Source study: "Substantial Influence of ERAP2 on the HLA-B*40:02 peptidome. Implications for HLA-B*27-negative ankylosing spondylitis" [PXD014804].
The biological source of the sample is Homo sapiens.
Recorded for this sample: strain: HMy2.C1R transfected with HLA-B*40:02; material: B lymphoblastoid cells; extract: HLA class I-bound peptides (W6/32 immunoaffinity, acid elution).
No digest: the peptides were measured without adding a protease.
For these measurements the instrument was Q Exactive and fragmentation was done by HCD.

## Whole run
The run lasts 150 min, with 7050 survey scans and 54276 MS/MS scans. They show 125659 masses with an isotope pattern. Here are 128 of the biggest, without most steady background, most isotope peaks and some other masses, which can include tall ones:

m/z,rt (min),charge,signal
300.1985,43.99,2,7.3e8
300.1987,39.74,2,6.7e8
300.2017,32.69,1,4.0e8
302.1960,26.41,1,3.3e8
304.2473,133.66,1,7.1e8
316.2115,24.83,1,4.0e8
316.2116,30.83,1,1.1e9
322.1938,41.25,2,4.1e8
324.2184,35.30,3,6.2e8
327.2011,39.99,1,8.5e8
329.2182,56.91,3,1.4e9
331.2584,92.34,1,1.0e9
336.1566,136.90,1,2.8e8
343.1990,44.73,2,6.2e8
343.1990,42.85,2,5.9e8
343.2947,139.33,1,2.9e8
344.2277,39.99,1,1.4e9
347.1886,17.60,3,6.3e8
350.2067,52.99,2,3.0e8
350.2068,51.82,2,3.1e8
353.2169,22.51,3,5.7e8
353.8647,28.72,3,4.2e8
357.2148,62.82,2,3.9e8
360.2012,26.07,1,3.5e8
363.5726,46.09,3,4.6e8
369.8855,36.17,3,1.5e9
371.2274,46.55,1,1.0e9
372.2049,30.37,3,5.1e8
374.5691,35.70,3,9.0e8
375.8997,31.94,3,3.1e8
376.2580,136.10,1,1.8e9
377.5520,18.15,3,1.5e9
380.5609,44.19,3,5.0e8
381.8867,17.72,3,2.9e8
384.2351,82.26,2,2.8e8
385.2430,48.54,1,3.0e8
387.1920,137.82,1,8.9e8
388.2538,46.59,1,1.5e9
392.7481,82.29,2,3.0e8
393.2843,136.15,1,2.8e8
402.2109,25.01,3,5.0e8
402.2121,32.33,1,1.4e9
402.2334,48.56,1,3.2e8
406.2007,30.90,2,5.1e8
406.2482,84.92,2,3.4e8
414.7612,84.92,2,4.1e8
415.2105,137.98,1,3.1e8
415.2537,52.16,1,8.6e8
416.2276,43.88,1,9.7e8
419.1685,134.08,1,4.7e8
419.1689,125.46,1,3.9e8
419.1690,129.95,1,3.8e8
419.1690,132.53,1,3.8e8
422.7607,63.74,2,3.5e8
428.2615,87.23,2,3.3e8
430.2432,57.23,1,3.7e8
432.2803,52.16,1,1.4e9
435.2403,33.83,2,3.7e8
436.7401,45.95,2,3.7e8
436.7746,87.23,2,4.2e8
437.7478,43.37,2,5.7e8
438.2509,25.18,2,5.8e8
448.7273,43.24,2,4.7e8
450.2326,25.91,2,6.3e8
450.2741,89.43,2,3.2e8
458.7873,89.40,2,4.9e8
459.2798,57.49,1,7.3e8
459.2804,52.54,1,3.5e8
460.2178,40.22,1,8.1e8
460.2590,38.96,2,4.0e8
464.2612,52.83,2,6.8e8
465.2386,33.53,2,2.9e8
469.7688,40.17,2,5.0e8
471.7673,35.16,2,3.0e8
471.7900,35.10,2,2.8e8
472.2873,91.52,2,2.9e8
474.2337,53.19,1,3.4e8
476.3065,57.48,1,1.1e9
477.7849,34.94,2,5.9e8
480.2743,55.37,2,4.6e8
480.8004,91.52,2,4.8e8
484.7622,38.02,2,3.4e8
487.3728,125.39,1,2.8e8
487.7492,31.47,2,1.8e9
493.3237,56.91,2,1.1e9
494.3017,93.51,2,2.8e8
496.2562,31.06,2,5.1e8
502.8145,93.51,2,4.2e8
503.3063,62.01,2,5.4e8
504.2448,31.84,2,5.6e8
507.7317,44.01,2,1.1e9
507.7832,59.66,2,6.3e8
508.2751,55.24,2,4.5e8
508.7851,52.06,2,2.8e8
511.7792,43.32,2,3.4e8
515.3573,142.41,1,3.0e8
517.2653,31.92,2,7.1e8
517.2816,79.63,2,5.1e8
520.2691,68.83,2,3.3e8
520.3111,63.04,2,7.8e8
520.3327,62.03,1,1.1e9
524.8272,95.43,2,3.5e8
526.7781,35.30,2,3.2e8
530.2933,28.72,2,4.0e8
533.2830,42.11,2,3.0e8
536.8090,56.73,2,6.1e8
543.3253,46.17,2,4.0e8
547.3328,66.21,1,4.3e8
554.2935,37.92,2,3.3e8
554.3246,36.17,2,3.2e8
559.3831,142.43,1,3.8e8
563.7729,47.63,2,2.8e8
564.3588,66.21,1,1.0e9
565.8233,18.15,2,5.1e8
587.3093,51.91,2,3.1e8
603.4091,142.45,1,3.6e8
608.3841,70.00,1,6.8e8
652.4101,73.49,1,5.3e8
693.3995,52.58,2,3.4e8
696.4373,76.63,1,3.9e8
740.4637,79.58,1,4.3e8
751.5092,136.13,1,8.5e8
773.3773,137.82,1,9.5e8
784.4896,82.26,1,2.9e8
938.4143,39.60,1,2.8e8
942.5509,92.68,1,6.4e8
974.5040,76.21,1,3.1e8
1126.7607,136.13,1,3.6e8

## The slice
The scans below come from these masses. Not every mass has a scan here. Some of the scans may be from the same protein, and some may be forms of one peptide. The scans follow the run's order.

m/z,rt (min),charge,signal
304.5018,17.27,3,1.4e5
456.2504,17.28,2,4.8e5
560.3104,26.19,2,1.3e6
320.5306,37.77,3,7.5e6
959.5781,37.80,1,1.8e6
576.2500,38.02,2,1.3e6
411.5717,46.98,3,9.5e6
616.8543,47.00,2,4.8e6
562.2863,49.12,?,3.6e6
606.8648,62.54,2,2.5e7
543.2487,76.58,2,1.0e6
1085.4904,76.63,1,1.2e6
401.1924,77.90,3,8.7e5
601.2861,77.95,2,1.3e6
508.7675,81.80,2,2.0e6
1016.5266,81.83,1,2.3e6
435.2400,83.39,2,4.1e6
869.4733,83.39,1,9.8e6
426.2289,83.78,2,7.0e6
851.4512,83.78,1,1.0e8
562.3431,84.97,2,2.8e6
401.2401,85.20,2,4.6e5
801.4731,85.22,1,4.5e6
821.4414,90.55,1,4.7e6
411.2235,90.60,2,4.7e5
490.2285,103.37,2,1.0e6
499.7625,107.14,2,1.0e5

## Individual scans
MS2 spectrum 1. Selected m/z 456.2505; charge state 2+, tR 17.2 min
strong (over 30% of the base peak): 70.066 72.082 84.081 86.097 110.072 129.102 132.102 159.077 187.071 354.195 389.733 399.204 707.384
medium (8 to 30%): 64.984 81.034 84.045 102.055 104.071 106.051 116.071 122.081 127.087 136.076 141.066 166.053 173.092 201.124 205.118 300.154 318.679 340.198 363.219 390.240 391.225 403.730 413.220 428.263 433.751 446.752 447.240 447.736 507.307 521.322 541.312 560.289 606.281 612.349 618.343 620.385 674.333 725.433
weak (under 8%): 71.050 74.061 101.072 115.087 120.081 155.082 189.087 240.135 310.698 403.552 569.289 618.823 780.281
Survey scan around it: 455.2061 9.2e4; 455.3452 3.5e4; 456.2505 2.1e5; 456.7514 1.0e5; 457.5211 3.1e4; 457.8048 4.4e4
Explained peaks:
  106.051 y1
  205.118 y2
  413.220 y4
  541.312 y5
  612.349 y6
  725.433 y7
  363.219 y7 2+
  187.071 b2
  300.154 b3
  318.679 b6 2+
  707.384 b7
  354.195 b7 2+
  403.730 b8 2+
  618.343 b6-H2O
  159.077 a2
  447.240 precursor-H2O 2+
  447.736 precursor-NH3 2+
  72.082 immonium V
  84.045 immonium E-H2O
  84.081 immonium K-NH3
  86.097 immonium L/I
  102.055 immonium E
  110.072 immonium H
Sequences that fit:
* GELAKHAVS (confidence 99%)

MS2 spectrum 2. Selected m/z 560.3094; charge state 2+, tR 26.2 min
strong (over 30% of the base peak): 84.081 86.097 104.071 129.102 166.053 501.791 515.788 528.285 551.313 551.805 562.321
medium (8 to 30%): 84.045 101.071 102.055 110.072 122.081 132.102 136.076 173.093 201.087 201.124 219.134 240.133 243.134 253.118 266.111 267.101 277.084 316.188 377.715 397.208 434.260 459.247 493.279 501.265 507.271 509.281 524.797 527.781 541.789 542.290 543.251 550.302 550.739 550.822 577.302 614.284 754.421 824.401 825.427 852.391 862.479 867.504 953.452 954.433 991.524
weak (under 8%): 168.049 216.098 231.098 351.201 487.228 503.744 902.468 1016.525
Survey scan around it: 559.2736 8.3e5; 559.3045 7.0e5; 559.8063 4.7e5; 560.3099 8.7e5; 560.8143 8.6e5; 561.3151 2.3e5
Explained peaks:
  253.118 y2
  862.479 y7
  991.524 y8
  754.421 b6
  377.715 b6 2+
  867.504 b7
  434.260 b7 2+
  515.788 b8 2+
  240.133 b2-H2O
  507.271 b8-NH3 2+
  551.313 precursor-H2O 2+
  84.045 immonium E-H2O
  84.081 immonium K-NH3
  86.097 immonium L/I
  102.055 immonium E
  136.076 immonium Y
Sequences that fit:
* KEKRPDLYA (confidence 90%)

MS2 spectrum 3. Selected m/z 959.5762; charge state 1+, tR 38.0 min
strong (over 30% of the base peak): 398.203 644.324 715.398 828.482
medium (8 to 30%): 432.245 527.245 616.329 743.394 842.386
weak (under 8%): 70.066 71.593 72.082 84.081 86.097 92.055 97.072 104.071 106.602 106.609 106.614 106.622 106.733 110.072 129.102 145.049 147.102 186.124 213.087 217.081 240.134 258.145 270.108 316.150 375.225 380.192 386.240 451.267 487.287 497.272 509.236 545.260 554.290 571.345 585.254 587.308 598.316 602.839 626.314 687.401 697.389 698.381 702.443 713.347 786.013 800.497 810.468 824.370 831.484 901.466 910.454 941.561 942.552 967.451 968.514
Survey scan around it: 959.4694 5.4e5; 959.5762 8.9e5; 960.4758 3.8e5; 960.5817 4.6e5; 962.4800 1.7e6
Explained peaks:
  702.443 y6
  831.484 y7
  258.145 b2
  386.240 b3
  487.287 b4
  616.329 b5
  715.398 b6
  828.482 b7
  598.316 b5-H2O
  697.389 b6-H2O
  810.468 b7-H2O
  687.401 a6
  941.561 precursor-H2O
  942.552 precursor-NH3
  72.082 immonium V
  84.081 immonium K-NH3
  86.097 immonium L/I
Sequences that fit:
* KEKTEVIL (confidence 98%)

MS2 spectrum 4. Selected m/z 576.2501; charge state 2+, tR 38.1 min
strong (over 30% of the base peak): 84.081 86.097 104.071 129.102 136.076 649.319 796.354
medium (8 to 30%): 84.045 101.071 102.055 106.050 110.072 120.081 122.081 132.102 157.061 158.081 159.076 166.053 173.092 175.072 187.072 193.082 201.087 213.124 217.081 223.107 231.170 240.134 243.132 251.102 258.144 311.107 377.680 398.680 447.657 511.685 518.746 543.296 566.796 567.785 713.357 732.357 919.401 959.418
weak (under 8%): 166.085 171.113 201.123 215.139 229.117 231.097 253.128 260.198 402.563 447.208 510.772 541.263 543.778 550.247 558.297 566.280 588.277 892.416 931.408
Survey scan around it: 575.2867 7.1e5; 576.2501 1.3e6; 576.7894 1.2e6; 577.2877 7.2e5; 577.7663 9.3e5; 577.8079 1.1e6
Explained peaks:
  106.050 y1
  193.082 y2
  258.144 b2
  550.247 b4
  649.319 b5
  796.354 b6
  398.680 b6 2+
  959.418 b7
  175.072 y2-H2O
  240.134 b2-H2O
  732.357 b6-CH4SO
  84.045 immonium E-H2O
  84.081 immonium K-NH3
  102.055 immonium E
  136.076 immonium Y
Sequences that fit:
* KEYEVM(+15.99)YSS (confidence 99%)

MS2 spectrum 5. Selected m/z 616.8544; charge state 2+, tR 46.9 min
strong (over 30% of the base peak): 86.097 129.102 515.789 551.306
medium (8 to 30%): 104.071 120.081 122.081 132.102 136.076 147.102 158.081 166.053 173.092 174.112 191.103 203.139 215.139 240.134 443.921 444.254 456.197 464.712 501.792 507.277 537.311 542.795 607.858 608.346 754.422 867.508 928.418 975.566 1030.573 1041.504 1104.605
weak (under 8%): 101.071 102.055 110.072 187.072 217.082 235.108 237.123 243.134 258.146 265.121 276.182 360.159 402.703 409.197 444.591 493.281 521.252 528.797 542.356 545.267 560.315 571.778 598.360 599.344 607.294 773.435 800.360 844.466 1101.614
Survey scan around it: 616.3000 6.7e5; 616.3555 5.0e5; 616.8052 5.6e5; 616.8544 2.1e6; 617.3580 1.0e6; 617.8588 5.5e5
Compared with scan 2, the neutral mass is about 113.09 Da heavier. Recurring here: scan 2's b6, b7 and b8 2+. Shifted by that mass: scan 2's y7 to 975.566 (y8 here), y8 to 1104.605 (y9 here).
Explained peaks:
  132.102 y1
  203.139 y2
  975.566 y8
  1104.605 y9
  258.146 b2
  754.422 b6
  867.508 b7
  1030.573 b8
  515.789 b8 2+
  1101.614 b9
  551.306 b9 2+
  240.134 b2-H2O
  507.277 b8-NH3 2+
  542.795 b9-NH3 2+
  608.346 precursor-NH3 2+
  235.108 internal YA
  86.097 immonium L/I
  102.055 immonium E
  136.076 immonium Y
Sequences that fit:
* KEKRPDLYAL (confidence 99%)

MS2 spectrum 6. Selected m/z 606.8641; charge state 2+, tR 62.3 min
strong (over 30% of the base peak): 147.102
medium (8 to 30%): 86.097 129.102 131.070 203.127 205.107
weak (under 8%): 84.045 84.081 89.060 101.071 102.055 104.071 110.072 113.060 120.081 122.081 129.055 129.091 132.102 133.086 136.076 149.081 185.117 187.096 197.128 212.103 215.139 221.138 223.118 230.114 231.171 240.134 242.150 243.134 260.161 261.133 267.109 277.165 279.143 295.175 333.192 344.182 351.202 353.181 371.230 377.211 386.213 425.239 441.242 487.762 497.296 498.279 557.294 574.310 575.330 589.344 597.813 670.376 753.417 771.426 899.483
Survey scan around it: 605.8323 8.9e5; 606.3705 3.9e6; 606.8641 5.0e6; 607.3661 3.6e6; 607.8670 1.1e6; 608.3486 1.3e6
Explained peaks: no ion series assigned
Sequences that fit: unidentified

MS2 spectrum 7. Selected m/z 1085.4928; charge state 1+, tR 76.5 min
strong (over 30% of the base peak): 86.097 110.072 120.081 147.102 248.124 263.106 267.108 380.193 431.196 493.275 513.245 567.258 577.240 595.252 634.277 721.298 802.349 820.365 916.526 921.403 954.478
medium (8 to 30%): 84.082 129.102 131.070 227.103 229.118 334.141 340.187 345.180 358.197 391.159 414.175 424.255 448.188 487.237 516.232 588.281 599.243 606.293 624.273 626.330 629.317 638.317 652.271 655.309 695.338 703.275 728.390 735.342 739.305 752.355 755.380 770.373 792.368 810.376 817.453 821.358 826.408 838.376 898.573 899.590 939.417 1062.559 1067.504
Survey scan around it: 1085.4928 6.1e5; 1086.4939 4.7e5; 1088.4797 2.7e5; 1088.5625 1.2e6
Explained peaks:
  263.106 y2
  334.141 y3
  431.196 y4
  770.373 y7
  655.309 b5
  752.355 b6
  86.097 immonium L/I
Sequences that fit:
* WEPEIPAPM(+15.99) (confidence 99%)

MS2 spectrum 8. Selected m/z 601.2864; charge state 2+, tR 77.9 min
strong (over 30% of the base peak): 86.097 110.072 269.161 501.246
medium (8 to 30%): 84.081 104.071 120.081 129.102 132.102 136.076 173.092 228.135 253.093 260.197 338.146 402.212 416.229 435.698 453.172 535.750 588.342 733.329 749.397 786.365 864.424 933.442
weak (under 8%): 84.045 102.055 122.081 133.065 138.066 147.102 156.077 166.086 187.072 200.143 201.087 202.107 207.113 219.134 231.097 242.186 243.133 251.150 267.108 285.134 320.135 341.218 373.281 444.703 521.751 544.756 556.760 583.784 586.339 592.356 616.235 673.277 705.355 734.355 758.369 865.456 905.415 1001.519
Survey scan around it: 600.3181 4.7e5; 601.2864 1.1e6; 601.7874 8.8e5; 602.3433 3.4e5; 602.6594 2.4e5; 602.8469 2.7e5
Explained peaks:
  132.102 y1
  269.161 y2
  416.229 y3
  586.339 y5
  749.397 y6
  864.424 y7
  501.246 y8 2+
  201.087 b2
  338.146 b3
  453.172 b4
  616.235 b5
  251.150 y2-H2O
  556.760 y9-H2O 2+
  320.135 b3-H2O
  173.092 a2
  253.093 internal HD
  267.108 internal EH
  285.134 internal FH
  84.045 immonium E-H2O
  86.097 immonium L/I
  102.055 immonium E
  110.072 immonium H
  120.081 immonium F
  136.076 immonium Y
Sequences that fit:
* AEHDYGLFHL (confidence 99%)

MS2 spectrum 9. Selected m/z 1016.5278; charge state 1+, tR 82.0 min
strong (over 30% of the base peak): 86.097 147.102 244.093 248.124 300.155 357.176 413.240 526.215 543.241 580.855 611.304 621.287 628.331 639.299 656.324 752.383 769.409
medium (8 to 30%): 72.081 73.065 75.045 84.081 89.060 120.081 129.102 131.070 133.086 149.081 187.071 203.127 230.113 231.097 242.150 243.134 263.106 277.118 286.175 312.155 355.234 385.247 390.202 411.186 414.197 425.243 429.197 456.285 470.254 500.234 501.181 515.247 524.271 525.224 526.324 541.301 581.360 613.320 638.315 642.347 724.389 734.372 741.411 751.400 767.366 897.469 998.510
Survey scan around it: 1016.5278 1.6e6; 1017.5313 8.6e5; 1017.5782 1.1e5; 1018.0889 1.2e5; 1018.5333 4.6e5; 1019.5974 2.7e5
Explained peaks:
  248.124 y2
  244.093 b2
  357.176 b3
  414.197 b4
  543.241 b5
  656.324 b6
  769.409 b7
  897.469 b8
  230.113 y2-H2O
  456.285 y4-H2O
  642.347 y6-H2O
  526.215 b5-NH3
  638.315 b6-H2O
  639.299 b6-NH3
  751.400 b7-H2O
  752.383 b7-NH3
  515.247 a5
  628.331 a6
  741.411 a7
  998.510 precursor-H2O
  187.071 internal GE
  242.150 internal LQ
  243.134 internal EI
  300.155 internal EIG
  355.234 internal LLQ
  413.240 internal IGEL
  429.197 internal EIGE
  86.097 immonium L/I
Sequences that fit:
* NEIGELLQT (confidence 99%)

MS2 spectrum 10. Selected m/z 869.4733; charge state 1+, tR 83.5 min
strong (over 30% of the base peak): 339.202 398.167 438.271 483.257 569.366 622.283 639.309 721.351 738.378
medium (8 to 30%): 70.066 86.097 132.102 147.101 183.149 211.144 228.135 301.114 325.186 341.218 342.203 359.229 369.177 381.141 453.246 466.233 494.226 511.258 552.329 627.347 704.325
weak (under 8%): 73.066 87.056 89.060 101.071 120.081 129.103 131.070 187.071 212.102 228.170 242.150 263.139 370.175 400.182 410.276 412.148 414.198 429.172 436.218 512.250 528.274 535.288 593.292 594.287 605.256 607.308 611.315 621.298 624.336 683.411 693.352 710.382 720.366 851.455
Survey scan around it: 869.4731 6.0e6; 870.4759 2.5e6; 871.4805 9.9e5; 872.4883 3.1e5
Explained peaks:
  132.102 y1
  359.229 y3
  569.366 y5
  683.411 y6
  187.071 b2
  301.114 b3
  398.167 b4
  639.309 b6
  738.378 b7
  341.218 y3-H2O
  381.141 b4-NH3
  494.226 b5-NH3
  621.298 b6-H2O
  622.283 b6-NH3
  720.366 b7-H2O
  721.351 b7-NH3
  611.315 a6
  710.382 a7
  851.455 precursor-H2O
  183.149 internal PL-CO
  211.144 internal PL
  212.102 internal NP
  228.135 internal QV
  242.150 internal LQ
  325.186 internal NPL
  339.202 internal PLQ
  438.271 internal PLQV
  453.246 internal NPLQ
  70.066 immonium P
  86.097 immonium L/I
  87.056 immonium N
  101.071 immonium Q
Sequences that fit:
* GENPLQVL (confidence 99%)

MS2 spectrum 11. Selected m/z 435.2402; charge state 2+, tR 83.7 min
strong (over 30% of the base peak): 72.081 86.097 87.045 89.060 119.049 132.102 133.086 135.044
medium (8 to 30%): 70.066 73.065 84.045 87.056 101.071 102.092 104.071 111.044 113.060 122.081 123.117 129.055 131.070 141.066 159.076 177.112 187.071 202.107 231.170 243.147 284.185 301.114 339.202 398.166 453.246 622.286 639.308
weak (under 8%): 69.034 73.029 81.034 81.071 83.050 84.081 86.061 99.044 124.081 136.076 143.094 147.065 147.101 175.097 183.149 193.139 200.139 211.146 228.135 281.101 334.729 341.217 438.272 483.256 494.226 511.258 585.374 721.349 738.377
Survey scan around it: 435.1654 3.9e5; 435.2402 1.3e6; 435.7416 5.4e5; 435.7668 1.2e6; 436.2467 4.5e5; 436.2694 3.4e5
The same neutral mass as scan 10, at another charge and at about the same time. Recurring here: scan 10's b2, b3, b4, b6, b7 and y1.
Explained peaks:
  132.102 y1
  231.170 y2
  187.071 b2
  301.114 b3
  398.166 b4
  639.308 b6
  738.377 b7
  341.217 y3-H2O
  494.226 b5-NH3
  622.286 b6-NH3
  721.349 b7-NH3
  159.076 a2
  339.202 internal PLQ
  438.272 internal PLQV
  453.246 internal NPLQ
  70.066 immonium P
  72.081 immonium V
  84.045 immonium E-H2O
  86.097 immonium L/I
  87.056 immonium N
  101.071 immonium Q
Sequences that fit:
* GENPLQVL (confidence 99%)

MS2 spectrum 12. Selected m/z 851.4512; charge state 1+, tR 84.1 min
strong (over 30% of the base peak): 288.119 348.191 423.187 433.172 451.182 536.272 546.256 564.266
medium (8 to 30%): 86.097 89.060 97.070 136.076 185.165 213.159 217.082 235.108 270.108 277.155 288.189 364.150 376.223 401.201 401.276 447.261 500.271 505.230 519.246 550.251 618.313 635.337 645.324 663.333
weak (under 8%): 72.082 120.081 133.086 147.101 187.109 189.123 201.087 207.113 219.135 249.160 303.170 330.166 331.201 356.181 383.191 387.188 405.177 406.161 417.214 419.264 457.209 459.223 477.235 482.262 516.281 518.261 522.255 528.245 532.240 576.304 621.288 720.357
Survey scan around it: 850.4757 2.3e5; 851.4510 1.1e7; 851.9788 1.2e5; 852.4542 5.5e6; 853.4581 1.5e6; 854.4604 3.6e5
Explained peaks:
  189.123 y2
  288.189 y3
  401.276 y4
  217.082 b2
  288.119 b3
  451.182 b4
  564.266 b5
  663.333 b6
  720.357 b7
  433.172 b4-H2O
  546.256 b5-H2O
  645.324 b6-H2O
  423.187 a4
  536.272 a5
  635.337 a6
  185.165 internal LV-CO
  201.087 internal EA
  207.113 internal AY-CO
  213.159 internal LV
  235.108 internal AY
  249.160 internal YL-CO
  277.155 internal YL
  348.191 internal AYL
  364.150 internal EAY
  376.223 internal YLV
  447.261 internal AYLV
  477.235 internal EAYL
  72.082 immonium V
  86.097 immonium L/I
  136.076 immonium Y
Sequences that fit:
* SEAYLVGL (confidence 99%)

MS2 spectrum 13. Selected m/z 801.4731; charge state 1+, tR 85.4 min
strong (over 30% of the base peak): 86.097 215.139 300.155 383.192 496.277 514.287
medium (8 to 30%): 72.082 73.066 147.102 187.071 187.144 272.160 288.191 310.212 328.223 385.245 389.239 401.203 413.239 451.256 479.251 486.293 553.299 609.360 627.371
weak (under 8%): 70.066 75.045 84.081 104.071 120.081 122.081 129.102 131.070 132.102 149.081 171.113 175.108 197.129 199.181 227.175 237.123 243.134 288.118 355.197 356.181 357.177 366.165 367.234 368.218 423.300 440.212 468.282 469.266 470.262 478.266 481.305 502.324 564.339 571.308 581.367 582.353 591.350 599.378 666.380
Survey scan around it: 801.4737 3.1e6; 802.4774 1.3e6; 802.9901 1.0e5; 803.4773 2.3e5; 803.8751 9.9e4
Explained peaks:
  175.108 y2
  288.191 y3
  389.239 y4
  502.324 y5
  187.071 b2
  300.155 b3
  413.239 b4
  514.287 b5
  627.371 b6
  496.277 b5-H2O
  609.360 b6-H2O
  666.380 b7-H2O
  272.160 a3
  385.245 a4
  486.293 a5
  599.378 a6
  171.113 internal IG
  187.144 internal IT-CO
  197.129 internal IT-H2O
  199.181 internal LI-CO
  215.139 internal IT
  227.175 internal LI
  243.134 internal EL
  310.212 internal LIT-H2O
  328.223 internal LIT
  72.082 immonium V
  86.097 immonium L/I
Sequences that fit:
* GELITIGV (confidence 90%)

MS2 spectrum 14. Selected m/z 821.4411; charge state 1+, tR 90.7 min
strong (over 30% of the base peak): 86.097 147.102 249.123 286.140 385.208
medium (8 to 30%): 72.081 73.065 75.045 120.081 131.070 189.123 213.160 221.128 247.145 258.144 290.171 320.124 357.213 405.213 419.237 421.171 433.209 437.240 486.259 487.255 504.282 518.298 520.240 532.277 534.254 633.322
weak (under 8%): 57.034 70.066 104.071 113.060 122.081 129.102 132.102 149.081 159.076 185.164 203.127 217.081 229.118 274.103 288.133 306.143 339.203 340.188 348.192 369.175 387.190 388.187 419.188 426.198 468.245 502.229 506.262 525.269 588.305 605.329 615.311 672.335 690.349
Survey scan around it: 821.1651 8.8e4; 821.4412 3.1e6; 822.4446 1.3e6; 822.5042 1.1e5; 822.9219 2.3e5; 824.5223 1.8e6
Explained peaks:
  132.102 y1
  189.123 y2
  290.171 y3
  437.240 y4
  286.140 b3
  385.208 b4
  532.277 b5
  633.322 b6
  690.349 b7
  518.298 y5-H2O
  615.311 b6-H2O
  672.335 b7-H2O
  258.144 a3
  357.213 a4
  504.282 a5
  605.329 a6
  159.076 internal TG
  185.164 internal IV-CO
  213.160 internal IV
  221.128 internal FT-CO
  229.118 internal DI
  247.145 internal VF
  249.123 internal FT
  288.133 internal FTG-H2O
  306.143 internal FTG
  348.192 internal VFT
  405.213 internal VFTG
  72.081 immonium V
  86.097 immonium L/I
  120.081 immonium F
Sequences that fit:
* GDIVFTGL (confidence 98%)

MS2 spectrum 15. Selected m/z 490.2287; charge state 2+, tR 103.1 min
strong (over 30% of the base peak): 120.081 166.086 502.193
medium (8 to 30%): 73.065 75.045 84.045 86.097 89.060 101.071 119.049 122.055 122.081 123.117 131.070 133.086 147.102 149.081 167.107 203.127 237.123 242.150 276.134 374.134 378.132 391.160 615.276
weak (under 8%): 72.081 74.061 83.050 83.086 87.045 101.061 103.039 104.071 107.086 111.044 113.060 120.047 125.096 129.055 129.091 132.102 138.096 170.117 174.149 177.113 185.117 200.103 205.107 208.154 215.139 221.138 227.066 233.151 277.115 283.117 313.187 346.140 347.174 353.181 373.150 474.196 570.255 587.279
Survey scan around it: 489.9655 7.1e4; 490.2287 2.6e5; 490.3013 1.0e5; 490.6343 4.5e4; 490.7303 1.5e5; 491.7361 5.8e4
Explained peaks:
  166.086 y1
  237.123 y2
  227.066 b2
  374.134 b3
  502.193 b4
  615.276 b5
  347.174 y3-H2O
  84.045 a1
  346.140 a3
  474.196 a4
  587.279 a5
  313.187 internal IQA
  391.160 internal DFQ
  86.097 immonium L/I
  101.071 immonium Q
  120.081 immonium F
Sequences that fit:
* (-17.03)-QDFQIQAF (confidence 99%)

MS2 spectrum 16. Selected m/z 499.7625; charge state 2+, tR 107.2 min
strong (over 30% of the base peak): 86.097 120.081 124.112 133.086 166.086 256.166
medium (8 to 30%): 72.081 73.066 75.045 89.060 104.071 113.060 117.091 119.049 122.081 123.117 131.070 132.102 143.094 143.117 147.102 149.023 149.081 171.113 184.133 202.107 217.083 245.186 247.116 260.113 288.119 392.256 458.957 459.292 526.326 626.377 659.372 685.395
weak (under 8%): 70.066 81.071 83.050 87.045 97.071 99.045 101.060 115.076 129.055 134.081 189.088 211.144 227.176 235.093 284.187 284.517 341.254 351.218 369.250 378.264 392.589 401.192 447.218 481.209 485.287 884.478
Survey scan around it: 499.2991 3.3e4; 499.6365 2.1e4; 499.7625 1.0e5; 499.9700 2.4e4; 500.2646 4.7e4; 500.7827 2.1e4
Explained peaks:
  166.086 y1
  217.083 b2
  288.119 b3
  189.088 a2
  72.081 immonium V
  86.097 immonium L/I
  120.081 immonium F
Sequences that fit:
* SEAYLVGLF (confidence 75%)

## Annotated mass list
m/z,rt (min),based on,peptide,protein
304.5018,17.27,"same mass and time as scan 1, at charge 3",GELAKHAVS,H2BC11 (or a close relative)
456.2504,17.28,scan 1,GELAKHAVS,H2BC11 (or a close relative)
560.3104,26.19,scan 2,KEKRPDLYA,THOC2
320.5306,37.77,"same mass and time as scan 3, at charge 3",KEKTEVIL,THOC2
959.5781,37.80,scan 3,KEKTEVIL,THOC2
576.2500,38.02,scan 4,KEYEVM(+15.99)YSS,LARP4
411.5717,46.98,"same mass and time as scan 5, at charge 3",KEKRPDLYAL,THOC2
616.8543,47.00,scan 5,KEKRPDLYAL,THOC2
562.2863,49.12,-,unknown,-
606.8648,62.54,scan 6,unknown,-
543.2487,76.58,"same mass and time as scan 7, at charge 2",WEPEIPAPM(+15.99),HLA-DQA1 (or a close relative)
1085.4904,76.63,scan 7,WEPEIPAPM(+15.99),HLA-DQA1 (or a close relative)
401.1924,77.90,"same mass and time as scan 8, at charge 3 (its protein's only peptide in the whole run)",AEHDYGLFHL,VIRMA (rests on one peptide)
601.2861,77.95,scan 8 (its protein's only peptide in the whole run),AEHDYGLFHL,VIRMA (rests on one peptide)
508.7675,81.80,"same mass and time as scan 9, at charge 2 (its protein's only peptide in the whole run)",NEIGELLQT,ADSS2 (rests on one peptide)
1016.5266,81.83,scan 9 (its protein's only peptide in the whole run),NEIGELLQT,ADSS2 (rests on one peptide)
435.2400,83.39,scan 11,GENPLQVL,RPS5
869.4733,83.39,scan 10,GENPLQVL,RPS5
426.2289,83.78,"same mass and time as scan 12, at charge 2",SEAYLVGL,H3-3A (or a close relative)
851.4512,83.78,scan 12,SEAYLVGL,H3-3A (or a close relative)
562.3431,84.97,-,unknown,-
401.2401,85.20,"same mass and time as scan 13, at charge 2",GELITIGV,TRPM2
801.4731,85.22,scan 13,GELITIGV,TRPM2
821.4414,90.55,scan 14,GDIVFTGL,TRPM2
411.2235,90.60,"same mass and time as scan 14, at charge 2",GDIVFTGL,TRPM2
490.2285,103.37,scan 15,(-17.03)-QDFQIQAF,ATP6AP1
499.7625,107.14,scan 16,SEAYLVGLF (uncertain),"H3-3A (or a close relative), if the peptide is right"

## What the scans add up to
- Scans 2, 3 and 5: 3 peptides of THO complex subunit 2 (THOC2, Q8NI27). These scans cover residues 473-480 and 1156-1165 of its 1593 residues.
- Scans 13 and 14: 2 peptides of Transient receptor potential cation channel subfamily M member 2 (TRPM2, O94759). These scans cover residues 128-135 and 234-241 of its 1503 residues.